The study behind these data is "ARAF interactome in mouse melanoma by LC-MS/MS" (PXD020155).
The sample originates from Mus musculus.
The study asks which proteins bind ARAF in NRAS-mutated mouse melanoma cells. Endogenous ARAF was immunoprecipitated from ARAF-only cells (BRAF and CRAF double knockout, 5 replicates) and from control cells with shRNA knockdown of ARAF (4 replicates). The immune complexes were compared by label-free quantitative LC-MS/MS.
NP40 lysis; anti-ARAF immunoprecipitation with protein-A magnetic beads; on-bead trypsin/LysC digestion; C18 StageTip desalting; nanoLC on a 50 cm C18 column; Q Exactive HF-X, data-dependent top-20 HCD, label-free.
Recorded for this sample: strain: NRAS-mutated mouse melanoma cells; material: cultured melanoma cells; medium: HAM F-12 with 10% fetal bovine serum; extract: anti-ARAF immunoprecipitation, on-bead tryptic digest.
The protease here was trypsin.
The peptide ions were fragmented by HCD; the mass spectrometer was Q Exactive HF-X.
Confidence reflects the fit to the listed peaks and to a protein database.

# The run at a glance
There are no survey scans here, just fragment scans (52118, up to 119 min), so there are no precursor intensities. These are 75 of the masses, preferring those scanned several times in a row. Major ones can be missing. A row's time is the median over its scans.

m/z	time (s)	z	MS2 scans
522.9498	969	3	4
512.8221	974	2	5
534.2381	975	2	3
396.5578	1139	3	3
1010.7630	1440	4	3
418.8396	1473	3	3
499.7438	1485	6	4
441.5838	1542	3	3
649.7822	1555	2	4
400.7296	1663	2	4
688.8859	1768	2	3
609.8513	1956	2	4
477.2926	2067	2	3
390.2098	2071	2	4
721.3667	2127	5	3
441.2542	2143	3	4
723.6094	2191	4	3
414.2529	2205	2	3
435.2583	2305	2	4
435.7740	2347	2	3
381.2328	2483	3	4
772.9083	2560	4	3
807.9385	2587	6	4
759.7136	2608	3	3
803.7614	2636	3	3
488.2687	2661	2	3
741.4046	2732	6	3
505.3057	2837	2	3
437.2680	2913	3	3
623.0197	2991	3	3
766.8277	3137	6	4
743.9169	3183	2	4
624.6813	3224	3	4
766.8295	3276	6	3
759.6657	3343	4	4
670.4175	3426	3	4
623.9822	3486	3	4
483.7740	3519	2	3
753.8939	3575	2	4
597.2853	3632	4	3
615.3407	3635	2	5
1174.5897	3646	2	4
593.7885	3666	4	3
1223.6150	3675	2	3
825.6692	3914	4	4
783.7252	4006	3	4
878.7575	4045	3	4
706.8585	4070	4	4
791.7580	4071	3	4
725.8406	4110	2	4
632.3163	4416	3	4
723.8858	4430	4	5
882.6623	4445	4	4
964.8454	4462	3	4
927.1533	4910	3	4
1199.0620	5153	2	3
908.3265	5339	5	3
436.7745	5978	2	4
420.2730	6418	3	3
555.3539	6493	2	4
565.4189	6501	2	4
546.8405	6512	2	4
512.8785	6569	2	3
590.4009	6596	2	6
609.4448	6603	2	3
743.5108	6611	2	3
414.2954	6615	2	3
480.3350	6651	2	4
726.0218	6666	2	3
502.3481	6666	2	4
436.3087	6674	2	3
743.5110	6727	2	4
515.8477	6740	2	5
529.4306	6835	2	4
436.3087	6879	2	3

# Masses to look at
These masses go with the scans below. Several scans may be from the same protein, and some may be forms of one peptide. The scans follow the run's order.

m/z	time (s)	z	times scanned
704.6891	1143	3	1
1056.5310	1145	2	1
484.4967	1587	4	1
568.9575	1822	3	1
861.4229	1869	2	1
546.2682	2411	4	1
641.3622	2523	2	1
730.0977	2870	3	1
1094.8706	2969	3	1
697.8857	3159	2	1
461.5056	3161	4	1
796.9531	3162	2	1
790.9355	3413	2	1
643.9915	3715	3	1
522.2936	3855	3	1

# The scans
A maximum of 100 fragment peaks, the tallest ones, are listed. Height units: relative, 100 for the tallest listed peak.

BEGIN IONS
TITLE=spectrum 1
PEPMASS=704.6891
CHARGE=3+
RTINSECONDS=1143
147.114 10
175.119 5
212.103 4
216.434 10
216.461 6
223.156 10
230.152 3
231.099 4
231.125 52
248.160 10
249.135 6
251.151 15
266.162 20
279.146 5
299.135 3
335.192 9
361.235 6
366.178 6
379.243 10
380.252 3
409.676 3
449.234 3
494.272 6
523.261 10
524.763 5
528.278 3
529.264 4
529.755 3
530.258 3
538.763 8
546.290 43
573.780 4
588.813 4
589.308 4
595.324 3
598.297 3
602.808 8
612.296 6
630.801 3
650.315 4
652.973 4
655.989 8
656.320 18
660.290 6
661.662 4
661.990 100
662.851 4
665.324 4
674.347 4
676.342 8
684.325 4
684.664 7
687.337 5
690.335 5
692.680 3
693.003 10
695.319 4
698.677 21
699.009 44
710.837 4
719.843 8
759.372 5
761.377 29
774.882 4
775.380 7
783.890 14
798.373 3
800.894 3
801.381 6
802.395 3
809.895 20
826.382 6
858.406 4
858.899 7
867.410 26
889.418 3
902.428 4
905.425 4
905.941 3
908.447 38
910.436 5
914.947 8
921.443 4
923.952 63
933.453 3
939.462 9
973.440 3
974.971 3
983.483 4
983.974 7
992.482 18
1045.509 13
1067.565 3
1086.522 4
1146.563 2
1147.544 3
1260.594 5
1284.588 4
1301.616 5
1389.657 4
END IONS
Putative peptide: KHLDTKENTHFSQPNSTK
Chance of being right: 0.99
Not ruled out: none found
From: Fragile X messenger ribonucleoprotein 1 (Fmr1, P35922)
Peak labels:
661.990,y17 3+
923.952,y16 2+
699.009,p-NH3 3+
546.290,y5
908.447,y8
761.377,y7
867.410,y15 2+
698.677,p-H2O 3+
809.895,y14 2+
266.162,b2
992.482,y17 2+
251.151,int HL
783.890,b13 2+
1045.509,y9
223.156,int HL-CO
248.160,y2
379.243,b3
523.261,y9 2+
147.114,y1
335.192,y3
914.947,y16-H2O 2+
602.808,b10 2+
676.342,b11 2+
775.380,b13-NH3 2+
983.974,y17-NH3 2+
858.899,y15-NH3 2+
494.272,b4
366.178,int HLD
801.381,y14-NH3 2+
249.135,b2-NH3
361.235,b3-H2O
759.372,y13 2+
1260.594,y11
983.483,b17 2+
858.406,y15-H2O 2+
695.319,y12 2+
674.347,y6
212.103,int PN
529.264,y5-NH3
774.882,b13-H2O 2+
1389.657,y12
573.780,y10 2+
1067.565,b9
974.971,b17-NH3 2+
230.152,y2-H2O
528.278,y5-H2O
595.324,b5
800.894,y14-H2O 2+
630.801,y11 2+
449.234,y4
299.135,int PNS
1146.563,y10

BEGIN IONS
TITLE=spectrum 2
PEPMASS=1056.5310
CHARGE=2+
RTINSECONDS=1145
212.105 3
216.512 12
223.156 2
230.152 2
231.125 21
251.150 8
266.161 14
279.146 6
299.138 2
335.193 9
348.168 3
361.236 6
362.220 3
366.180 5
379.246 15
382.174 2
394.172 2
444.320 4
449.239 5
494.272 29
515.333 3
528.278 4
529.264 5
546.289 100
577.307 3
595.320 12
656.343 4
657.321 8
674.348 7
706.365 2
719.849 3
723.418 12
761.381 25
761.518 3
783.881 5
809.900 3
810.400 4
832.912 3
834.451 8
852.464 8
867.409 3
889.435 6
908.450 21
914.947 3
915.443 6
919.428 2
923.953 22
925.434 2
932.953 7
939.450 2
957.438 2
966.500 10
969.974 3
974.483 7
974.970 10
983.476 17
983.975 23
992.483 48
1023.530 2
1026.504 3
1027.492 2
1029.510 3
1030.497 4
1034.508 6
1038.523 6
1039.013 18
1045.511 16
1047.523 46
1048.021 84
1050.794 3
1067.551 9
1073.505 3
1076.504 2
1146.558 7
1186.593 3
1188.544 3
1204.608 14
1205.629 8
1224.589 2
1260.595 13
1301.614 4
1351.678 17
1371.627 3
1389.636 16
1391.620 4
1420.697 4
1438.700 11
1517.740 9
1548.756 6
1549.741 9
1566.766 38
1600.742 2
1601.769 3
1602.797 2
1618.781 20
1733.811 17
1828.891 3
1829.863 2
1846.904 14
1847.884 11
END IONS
The same neutral mass as scan 1, at another charge and at about the same time. Shared peaks include scan 1's y9, y10, y11, y12, y14 2+, y15 2+, y16 2+ and y17 2+.
Putative peptide: KHLDTKENTHFSQPNSTK
Chance of being right: 0.99
Not ruled out: none found
From: Fragile X messenger ribonucleoprotein 1 (Fmr1, P35922)
Peak labels:
546.289,y5
1048.021,p-NH3 2+
992.483,y17 2+
1047.523,p-H2O 2+
1566.766,b13
494.272,b4
761.381,y7
983.975,y17-NH3 2+
923.953,y16 2+
908.450,y8
1618.781,y14
1733.811,y15
1351.678,b11
983.476,b17 2+
1045.511,y9
1389.636,y12
379.246,b3
1204.608,b10
266.161,b2
1846.904,y16
1260.595,y11
723.418,b6
595.320,b5
1847.884,b16-NH3
1438.700,b12
974.970,b17-NH3 2+
966.500,b8
1067.551,b9
335.193,y3
1549.741,b13-NH3
1517.740,y13
657.321,y6-NH3
251.150,int HL
834.451,b7-H2O
852.464,b7
932.953,b16 2+
1146.558,y10
674.348,y6
1548.756,b13-H2O
361.236,b3-H2O
915.443,y16-NH3 2+
889.435,b15 2+
783.881,b13 2+
366.180,int HLD
529.264,y5-NH3
449.239,y4
528.278,y5-H2O
656.343,y6-H2O
810.400,y14 2+ isotope
1420.697,b12-H2O
809.900,y14 2+
867.409,y15 2+
1186.593,b10-H2O
577.307,b5-H2O
212.105,int PN
914.947,y16-H2O 2+
1601.769,y14-NH3
362.220,b3-NH3
1828.891,y16-H2O
1371.627,y12-H2O
1027.492,y9-H2O
223.156,int HL-CO
230.152,y2-H2O
1829.863,y16-NH3
299.138,int PNS

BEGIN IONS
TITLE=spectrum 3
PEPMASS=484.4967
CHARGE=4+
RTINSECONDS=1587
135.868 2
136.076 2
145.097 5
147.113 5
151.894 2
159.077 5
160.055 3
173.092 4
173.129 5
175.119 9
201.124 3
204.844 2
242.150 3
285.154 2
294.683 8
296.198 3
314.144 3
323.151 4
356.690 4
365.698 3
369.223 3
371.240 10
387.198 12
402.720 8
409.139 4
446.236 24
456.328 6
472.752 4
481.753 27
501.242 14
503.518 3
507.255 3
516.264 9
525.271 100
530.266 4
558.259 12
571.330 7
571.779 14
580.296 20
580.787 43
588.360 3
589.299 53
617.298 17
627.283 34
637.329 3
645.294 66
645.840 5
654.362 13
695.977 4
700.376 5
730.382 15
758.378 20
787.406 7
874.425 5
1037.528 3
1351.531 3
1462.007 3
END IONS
Putative peptide: GRTADGSLQSASSEGSRLR
Chance of being right: 0.99
Not ruled out: none found
From: Fragile X messenger ribonucleoprotein 1 (Fmr1, P35922)
Peak labels:
525.271,y10 2+
645.294,b7
589.299,y11 2+
580.787,y11-NH3 2+
627.283,b7-H2O
481.753,y9 2+
446.236,y8 2+
580.296,y11-H2O 2+
758.378,b8
617.298,a7
730.382,a8
501.242,b5
558.259,b6
175.119,y1
516.264,y10-H2O 2+
294.683,y5 2+
402.720,y7 2+
787.406,y7-NH3
571.330,y5-NH3
159.077,int SA
145.097,int TA-CO
700.376,y6-NH3
173.129,int SL-CO
645.840,y12 2+
323.151,b7 2+
173.092,int TA
472.752,y9-H2O 2+
530.266,a6
588.360,y5
242.150,int LQ
637.329,y12-NH3 2+
314.144,b7-H2O 2+
201.124,int SL

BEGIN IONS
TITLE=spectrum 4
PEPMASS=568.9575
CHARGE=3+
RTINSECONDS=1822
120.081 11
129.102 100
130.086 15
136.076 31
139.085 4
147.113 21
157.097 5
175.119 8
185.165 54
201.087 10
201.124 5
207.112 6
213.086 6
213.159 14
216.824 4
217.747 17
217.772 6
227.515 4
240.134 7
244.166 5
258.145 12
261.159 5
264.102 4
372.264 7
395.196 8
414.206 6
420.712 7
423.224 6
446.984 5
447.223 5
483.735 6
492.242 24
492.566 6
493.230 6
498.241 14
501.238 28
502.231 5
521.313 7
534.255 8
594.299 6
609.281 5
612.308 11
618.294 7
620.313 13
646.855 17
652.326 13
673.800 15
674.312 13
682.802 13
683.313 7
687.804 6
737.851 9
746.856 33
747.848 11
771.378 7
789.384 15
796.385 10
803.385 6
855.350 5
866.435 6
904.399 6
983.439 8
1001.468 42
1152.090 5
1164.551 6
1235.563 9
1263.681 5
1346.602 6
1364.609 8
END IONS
Putative peptide: IVKEAYPDHTQFEK
Chance of being right: 0.99
Not ruled out: none found
From: Thymocyte nuclear protein 1 (Thyn1, Q91YJ3)
Peak labels:
129.102,y1-H2O
185.165,a2
1001.468,y8
746.856,y12 2+
136.076,Imm-Y
501.238,y8 2+
492.242,y8-H2O 2+
147.113,y1
673.800,y11-H2O 2+
789.384,y6
130.086,y1-NH3
213.159,b2
498.241,y12 3+
652.326,y5
682.802,y11 2+
258.145,y2-H2O
120.081,Imm-F
796.385,y13 2+
201.087,int EA
737.851,y12-H2O 2+
1235.563,y10
395.196,y6 2+
983.439,y8-H2O
534.255,y4-NH3
1364.609,y11
618.294,y10 2+
771.378,y6-H2O
423.224,y3
1164.551,y9
1346.602,y11-H2O
904.399,y7
213.086,int PD
609.281,y10-H2O 2+

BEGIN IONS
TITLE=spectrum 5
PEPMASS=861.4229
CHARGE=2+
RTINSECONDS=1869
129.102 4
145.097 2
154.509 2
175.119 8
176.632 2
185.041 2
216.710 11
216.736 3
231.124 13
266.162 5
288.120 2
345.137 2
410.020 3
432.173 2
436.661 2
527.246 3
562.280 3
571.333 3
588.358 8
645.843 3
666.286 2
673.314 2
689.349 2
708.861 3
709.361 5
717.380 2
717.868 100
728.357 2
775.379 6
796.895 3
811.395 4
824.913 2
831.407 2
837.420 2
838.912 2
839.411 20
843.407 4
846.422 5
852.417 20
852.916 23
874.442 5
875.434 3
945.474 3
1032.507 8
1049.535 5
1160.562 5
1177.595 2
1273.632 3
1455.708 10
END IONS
Compared with scan 3, the neutral mass is about 213.13 Da lighter. Recurring here: that scan's y1, y5 and y12 2+. Shifted by that mass: scan 3's b5 to 288.120 (b3 here), b6 to 345.137 (b4 here), b7 to 432.173 (b5 here).
Putative peptide: TADGSLQSASSEGSRLR
Chance of being right: 0.99
Not ruled out: none found
From: Fragile X messenger ribonucleoprotein 1 (Fmr1, P35922)
Peak labels:
717.868,y14 2+
852.916,p-NH3 2+
852.417,p-H2O 2+
175.119,y1
1032.507,y10-NH3
588.358,y5
775.379,y15 2+
1049.535,y10
874.442,y8-NH3
1160.562,y11-NH3
709.361,y14-NH3 2+
527.246,b6-H2O
645.843,y12 2+
571.333,y5-NH3
708.861,y14-H2O 2+
945.474,y9-NH3
1177.595,y11
432.173,b5
673.314,b7
288.120,b3
145.097,a2
345.137,b4

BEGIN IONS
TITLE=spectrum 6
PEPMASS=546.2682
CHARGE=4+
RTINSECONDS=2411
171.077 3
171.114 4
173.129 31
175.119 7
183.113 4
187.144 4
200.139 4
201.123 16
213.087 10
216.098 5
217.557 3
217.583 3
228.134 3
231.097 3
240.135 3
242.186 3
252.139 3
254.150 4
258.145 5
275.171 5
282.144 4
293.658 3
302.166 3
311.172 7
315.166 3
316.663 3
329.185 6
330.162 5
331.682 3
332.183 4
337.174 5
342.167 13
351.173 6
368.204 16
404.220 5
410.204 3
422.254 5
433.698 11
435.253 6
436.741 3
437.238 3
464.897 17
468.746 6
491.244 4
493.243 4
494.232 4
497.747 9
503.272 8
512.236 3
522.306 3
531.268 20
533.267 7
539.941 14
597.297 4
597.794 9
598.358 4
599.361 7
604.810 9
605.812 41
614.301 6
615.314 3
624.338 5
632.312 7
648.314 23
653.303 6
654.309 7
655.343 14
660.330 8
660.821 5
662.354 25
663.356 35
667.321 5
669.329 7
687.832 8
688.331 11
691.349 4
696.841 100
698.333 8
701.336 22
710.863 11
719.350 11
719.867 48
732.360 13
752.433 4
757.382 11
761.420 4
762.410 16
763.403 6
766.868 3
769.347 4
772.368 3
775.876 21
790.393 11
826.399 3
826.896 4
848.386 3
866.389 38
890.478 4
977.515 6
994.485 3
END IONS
Putative peptide: RGPGYTSAPTEEERESFLR
Chance of being right: 0.99
Not ruled out: none found
From: a variant or close relative of Fragile X messenger ribonucleoprotein 1 (Fmr1, P35922)
Peak labels:
696.841,y11 2+
648.314,y10 2+
701.336,b7-H2O
775.876,y13 2+
531.268,b5
464.897,y11 3+
368.204,b4
732.360,y12 2+
688.331,y11-NH3 2+
719.350,b7
790.393,b8
597.794,y9 2+
687.832,y11-H2O 2+
503.272,a5
533.267,y8 2+
175.119,y1
632.312,b6
351.173,b4-NH3
468.746,y7 2+
614.301,b6-H2O
404.220,y6 2+
691.349,a7
826.896,y14 2+ isotope
316.663,b6 2+
826.399,y14 2+
772.368,b8-H2O
522.306,y4
766.868,y13-H2O 2+
Likely co-fragmented peptide: QGLETLKPDYSEQK (3+), giving y2 275.171, y4 491.244, y5 654.309, y7 866.389, y8 994.485

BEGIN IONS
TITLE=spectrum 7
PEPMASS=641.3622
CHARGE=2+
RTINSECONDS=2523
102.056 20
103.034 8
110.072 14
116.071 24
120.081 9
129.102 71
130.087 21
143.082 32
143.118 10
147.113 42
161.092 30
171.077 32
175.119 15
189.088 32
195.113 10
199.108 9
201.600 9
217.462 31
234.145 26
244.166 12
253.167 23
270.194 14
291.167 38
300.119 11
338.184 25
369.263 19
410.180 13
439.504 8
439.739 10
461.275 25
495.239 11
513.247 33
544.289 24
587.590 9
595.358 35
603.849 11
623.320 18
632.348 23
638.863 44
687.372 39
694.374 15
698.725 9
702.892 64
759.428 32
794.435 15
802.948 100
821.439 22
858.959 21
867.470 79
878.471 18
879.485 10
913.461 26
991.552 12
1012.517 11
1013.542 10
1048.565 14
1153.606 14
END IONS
Putative peptide: LRVPEPEGLGSK
Chance of being right: 0.99
Not ruled out: none found
From: Isoform PLEC-1A of Plectin (Plec, Q9QXS1-3)
Peak labels:
129.102,y1-H2O
147.113,y1
687.372,y7
291.167,y3
595.358,b5
234.145,y2
913.461,y9
461.275,y5
632.348,p-H2O 2+
253.167,b2-NH3
821.439,b7
130.087,y1-NH3
102.056,Imm-E
369.263,b3
878.471,b8
270.194,b2
1048.565,b10
991.552,b9
1012.517,y10
439.739,b8 2+

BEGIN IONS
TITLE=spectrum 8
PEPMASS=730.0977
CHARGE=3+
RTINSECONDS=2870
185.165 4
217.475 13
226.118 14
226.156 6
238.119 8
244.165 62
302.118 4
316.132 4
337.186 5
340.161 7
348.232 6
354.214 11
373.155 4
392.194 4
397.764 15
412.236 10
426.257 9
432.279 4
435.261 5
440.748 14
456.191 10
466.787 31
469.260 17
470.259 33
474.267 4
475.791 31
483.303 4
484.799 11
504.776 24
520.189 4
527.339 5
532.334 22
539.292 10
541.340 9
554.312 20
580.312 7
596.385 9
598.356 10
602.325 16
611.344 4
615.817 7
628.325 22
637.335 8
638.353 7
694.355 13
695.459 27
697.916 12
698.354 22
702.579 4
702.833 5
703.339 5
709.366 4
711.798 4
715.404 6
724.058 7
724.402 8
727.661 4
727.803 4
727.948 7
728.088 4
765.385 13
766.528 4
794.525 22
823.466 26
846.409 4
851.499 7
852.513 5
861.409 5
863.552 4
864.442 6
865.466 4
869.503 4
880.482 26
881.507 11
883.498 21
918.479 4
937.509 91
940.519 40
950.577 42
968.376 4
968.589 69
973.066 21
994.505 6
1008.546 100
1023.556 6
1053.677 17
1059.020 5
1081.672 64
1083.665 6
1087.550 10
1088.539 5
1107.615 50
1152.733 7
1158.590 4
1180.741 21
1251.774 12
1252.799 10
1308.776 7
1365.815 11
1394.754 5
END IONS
Putative peptide: VQRVLVVSSIVAGGPQKPEPK
Chance of being right: 0.99
Not ruled out: none found
From: Fragile X messenger ribonucleoprotein 1 (Fmr1, P35922)
Peak labels:
1008.546,y10
937.509,y9
968.589,b9
1081.672,b10
244.165,y2
1107.615,y11
950.577,b9-H2O
470.259,y4
475.791,b9-H2O 2+
695.459,b6
823.466,y7
880.482,y8
504.776,y10 2+
532.334,b10-H2O 2+
794.525,b7
1180.741,b11
973.066,b19 2+
554.312,y11 2+
1053.677,a10
469.260,y9 2+
397.764,b7 2+
226.118,int PQ
440.748,y8 2+
1251.774,b12
354.214,int PQK
1365.815,b14
484.799,b9 2+
598.356,y5
412.236,y7 2+
541.340,b10 2+
596.385,b5
851.499,b17-NH3 2+
340.161,int GGPQ
580.312,int PQKPE
226.156,y2-H2O
348.232,b6 2+
1394.754,y14
432.279,b8-H2O 2+
863.552,b8-H2O
483.303,b4
766.528,a7
Likely co-fragmented peptide: M(+15.99)GPAM(+15.99)GPALGAGIER (2+), giving b3 302.118, b4 373.155, y4 474.267, b5 520.189, y6 602.325, y7 715.404, y9 883.498, y10 940.519, y11 1087.550, y12 1158.590

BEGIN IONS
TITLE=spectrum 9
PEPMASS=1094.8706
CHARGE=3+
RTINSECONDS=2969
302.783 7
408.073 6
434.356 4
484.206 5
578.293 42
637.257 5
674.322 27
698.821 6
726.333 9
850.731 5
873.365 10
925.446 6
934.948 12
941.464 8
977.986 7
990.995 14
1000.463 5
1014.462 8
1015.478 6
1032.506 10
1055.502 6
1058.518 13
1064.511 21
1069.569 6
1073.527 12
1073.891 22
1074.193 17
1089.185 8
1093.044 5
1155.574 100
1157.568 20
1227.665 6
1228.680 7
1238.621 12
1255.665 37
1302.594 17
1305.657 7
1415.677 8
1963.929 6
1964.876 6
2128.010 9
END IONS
Putative peptide: VRIEAENEKSVPQEEEIM(+15.99)PPSSLPSNNSR
Chance of being right: 0.90
Not ruled out: none found
From: Fragile X messenger ribonucleoprotein 1 (Fmr1, P35922)
Peak labels:
1155.574,y11
578.293,y11 2+
1255.665,b11
674.322,y6
1064.511,b18 2+
1302.594,y12
990.995,b17 2+
1058.518,y10
1238.621,b11-NH3
1073.527,p-CH4SO 3+
2128.010,b18
941.464,b8
1089.185,p-NH3 3+
1014.462,y18 2+
1415.677,y13
1055.502,b18-H2O 2+
1963.929,b17-NH3
1227.665,a11
925.446,b16-H2O 2+
1069.569,b9

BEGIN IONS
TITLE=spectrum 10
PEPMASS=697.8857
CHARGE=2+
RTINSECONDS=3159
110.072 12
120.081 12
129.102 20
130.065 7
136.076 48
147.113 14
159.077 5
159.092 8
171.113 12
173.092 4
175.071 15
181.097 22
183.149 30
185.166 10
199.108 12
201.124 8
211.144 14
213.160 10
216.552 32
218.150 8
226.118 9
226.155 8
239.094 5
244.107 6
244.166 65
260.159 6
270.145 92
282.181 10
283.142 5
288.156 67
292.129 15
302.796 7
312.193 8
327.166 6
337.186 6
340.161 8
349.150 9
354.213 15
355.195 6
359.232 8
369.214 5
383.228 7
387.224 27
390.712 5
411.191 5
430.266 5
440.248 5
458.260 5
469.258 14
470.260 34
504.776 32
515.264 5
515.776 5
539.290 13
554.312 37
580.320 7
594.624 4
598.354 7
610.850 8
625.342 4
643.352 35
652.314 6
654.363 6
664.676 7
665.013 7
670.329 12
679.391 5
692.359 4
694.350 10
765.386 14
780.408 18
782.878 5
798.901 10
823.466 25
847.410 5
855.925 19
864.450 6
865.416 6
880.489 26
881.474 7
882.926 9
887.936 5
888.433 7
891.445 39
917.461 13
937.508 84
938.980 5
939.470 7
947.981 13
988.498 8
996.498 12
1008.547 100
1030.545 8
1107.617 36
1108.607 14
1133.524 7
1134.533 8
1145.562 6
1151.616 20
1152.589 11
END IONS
Compared with scan 8, this peptide measures about 793.51 Da lighter. The peaks in common include scan 8's y7, y8, y9, y9 2+, y10, y10 2+, y11 and y11 2+. Moved by the same mass: scan 8's b9 to 175.071 (b2 here), b10 to 288.156 (b3 here), b11 to 387.224 (b4 here), b12 to 458.260 (b5 here).
Putative peptide: SSIVAGGPQKPEPK
Chance of being right: 0.99
Not ruled out: none found
From: Fragile X messenger ribonucleoprotein 1 (Fmr1, P35922)
Peak labels:
1008.547,y10
270.145,b3-H2O
937.508,y9
288.156,b3
244.166,y2
554.312,y11 2+
1107.617,y11
470.260,y4
504.776,y10 2+
387.224,b4
880.489,y8
823.466,y7
129.102,y1-H2O
1151.616,b12
354.213,int PQK
175.071,b2
469.258,y9 2+
147.113,y1
171.113,int VA
185.166,int IV-CO
213.160,int IV
226.118,int PQ
610.850,y12 2+
226.155,y2-H2O
340.161,int GGPQ
201.124,int SI
598.354,y5
654.363,y13 2+
260.159,a3
355.195,y3-H2O
440.248,b5-H2O
283.142,int GPQ
430.266,a5
458.260,b5
369.214,b4-H2O

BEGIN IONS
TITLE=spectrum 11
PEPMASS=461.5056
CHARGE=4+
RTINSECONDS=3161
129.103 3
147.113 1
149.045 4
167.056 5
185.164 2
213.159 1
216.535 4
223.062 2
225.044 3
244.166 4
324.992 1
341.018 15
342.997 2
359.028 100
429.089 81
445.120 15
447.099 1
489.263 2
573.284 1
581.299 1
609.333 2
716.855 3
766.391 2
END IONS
Putative peptide: VLVVSSIVAGGPQKPEPK with a calcium ion in place of two protons (+37.947 Da) (unlocalised)
Chance of being right: 0.40
Not ruled out: none found
From: Fragile X messenger ribonucleoprotein 1 (Fmr1, P35922), if the peptide is right
Peak labels:
244.166,y2
716.855,y14 2+
129.103,y1-H2O
185.164,a2
766.391,y15 2+
147.113,y1
213.159,b2
573.284,y11 2+

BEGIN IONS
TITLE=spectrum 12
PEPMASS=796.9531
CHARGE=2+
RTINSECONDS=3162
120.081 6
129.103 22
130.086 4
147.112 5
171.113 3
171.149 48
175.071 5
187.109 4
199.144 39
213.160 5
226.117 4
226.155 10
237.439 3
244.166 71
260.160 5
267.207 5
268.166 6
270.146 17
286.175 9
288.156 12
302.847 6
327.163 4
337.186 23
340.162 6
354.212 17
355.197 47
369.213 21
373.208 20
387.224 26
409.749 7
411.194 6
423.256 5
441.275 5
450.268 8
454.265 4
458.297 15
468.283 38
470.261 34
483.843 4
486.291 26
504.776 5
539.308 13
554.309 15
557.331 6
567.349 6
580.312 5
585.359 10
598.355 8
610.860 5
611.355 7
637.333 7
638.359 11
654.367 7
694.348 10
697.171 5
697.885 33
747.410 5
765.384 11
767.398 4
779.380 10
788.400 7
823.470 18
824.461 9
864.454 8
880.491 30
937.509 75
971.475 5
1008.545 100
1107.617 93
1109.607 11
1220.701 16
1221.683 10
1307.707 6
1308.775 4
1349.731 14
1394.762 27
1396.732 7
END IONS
Against scan 10, this peptide measures about 198.13 Da heavier. Shared peaks include scan 10's y7, y8, y9, y10, y10 2+, y11, y11 2+ and y13 2+. Moved by the same mass: scan 10's b2 to 373.208 (b4 here), b3 to 486.291 (b5 here), b4 to 585.359 (b6 here), b12 to 1349.731 (b14 here).
Putative peptide: VVSSIVAGGPQKPEPK
Chance of being right: 0.99
Not ruled out: none found
From: Fragile X messenger ribonucleoprotein 1 (Fmr1, P35922)
Peak labels:
1008.545,y10
1107.617,y11
937.509,y9
244.166,y2
171.149,a2
355.197,b4-H2O
199.144,b2
468.283,b5-H2O
470.261,y4
697.885,y14 2+
880.491,y8
1394.762,y14
387.224,int VSSI
486.291,b5
129.103,y1-H2O
373.208,b4
823.470,y7
354.212,int PQK
270.146,int SSI-H2O
1220.701,b13
458.297,a5
554.309,y11 2+
1349.731,b14
288.156,int SSI
585.359,b6
226.155,y2-H2O
286.175,b3
598.355,y5
654.367,y13 2+
567.349,b6-H2O
340.162,int GGPQ
268.166,b3-H2O
504.776,y10 2+
175.071,int SS
580.312,int PQKPE
213.160,int IV
747.410,y15 2+
610.860,b13 2+
147.112,y1
130.086,y1-NH3
187.109,int VS
226.117,int PQ
171.113,int VA

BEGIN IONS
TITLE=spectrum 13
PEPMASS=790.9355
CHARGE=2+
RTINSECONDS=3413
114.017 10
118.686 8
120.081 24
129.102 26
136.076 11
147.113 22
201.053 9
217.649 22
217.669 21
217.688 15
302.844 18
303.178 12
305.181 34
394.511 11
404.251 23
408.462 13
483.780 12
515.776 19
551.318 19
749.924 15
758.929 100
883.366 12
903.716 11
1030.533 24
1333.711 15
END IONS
Putative peptide: VQRGM(+15.99)VPFVFVGTK
Chance of being right: 0.90
Not ruled out: none found
From: a variant or close relative of Fragile X messenger ribonucleoprotein 1 (Fmr1, P35922)
Peak labels:
758.929,p-CH4SO 2+
305.181,y3
129.102,y1-H2O
120.081,Imm-F
1030.533,b9
404.251,y4
147.113,y1
551.318,y5
515.776,b9 2+
1333.711,b12

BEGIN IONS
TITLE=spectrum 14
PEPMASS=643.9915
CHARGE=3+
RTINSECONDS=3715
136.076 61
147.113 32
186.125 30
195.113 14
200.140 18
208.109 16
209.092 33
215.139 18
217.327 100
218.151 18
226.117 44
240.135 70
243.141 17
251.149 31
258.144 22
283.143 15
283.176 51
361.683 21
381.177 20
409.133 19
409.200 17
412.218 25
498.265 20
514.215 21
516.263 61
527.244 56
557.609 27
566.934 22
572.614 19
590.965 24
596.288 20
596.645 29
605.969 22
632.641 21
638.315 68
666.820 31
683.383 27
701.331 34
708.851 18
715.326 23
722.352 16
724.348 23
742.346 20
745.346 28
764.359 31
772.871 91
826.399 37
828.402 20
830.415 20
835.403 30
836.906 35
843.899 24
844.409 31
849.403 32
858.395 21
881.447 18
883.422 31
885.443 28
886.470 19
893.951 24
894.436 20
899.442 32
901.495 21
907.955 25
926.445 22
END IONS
Putative peptide: no peptide assigned

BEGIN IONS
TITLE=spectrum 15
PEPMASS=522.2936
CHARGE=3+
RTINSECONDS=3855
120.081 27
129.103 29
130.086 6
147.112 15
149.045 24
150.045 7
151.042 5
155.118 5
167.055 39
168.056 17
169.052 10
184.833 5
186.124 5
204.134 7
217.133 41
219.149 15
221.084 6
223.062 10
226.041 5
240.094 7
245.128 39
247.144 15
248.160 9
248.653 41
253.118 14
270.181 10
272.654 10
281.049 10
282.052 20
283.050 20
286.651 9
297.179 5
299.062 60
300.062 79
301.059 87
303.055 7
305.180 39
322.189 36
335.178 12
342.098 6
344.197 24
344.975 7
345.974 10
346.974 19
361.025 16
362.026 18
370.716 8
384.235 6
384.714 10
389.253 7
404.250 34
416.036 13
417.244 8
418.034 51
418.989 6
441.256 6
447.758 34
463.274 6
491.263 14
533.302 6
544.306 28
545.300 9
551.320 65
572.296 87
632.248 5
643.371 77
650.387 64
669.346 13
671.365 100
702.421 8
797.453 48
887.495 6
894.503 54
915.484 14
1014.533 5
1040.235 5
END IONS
Against scan 13, the neutral mass is about 16.00 Da lighter. The peaks in common include that scan's y1, y3, y4 and y5.
Putative peptide: VQRGMVPFVFVGTK
Chance of being right: 0.99
Not ruled out: none found
From: a variant or close relative of Fragile X messenger ribonucleoprotein 1 (Fmr1, P35922)
Peak labels:
671.365,b6
572.296,b5
643.371,a6
551.320,y5
650.387,y6
894.503,y8
797.453,y7
305.180,y3
447.758,y8 2+
404.250,y4
129.103,y1-H2O
120.081,Imm-F
344.197,int VPF
147.112,y1
491.263,int PFVF
915.484,b8
384.714,b7 2+
286.651,b5 2+
248.160,y2
441.256,b4
384.235,b3
887.495,a8
533.302,y5-H2O
130.086,y1-NH3

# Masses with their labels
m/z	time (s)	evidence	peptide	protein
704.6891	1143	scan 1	KHLDTKENTHFSQPNSTK	Fmr1
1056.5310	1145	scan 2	KHLDTKENTHFSQPNSTK	Fmr1
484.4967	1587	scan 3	GRTADGSLQSASSEGSRLR	Fmr1
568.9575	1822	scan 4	IVKEAYPDHTQFEK	Thyn1
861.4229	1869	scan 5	TADGSLQSASSEGSRLR	Fmr1
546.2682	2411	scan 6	RGPGYTSAPTEEERESFLR	a variant or close relative of Fmr1
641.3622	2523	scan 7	LRVPEPEGLGSK	Plec
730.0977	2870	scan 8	VQRVLVVSSIVAGGPQKPEPK	Fmr1
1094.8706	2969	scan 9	VRIEAENEKSVPQEEEIM(+15.99)PPSSLPSNNSR	Fmr1
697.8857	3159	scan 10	SSIVAGGPQKPEPK	Fmr1
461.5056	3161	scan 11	VLVVSSIVAGGPQKPEPK plus a calcium ion in place of two protons (+37.947 Da), site not determined (only a guess)	Fmr1, if the peptide is right
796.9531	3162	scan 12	VVSSIVAGGPQKPEPK	Fmr1
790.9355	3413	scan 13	VQRGM(+15.99)VPFVFVGTK	a variant or close relative of Fmr1
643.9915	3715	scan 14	unknown	-
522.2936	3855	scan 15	VQRGMVPFVFVGTK	a variant or close relative of Fmr1

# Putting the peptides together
- Scans 1, 2, 3, 5, 6, 8, 9, 10, 12, 13 and 15: 9 peptides of Fragile X messenger ribonucleoprotein 1 (Fmr1, P35922) or of its close relatives. Scan 11 may belong here too.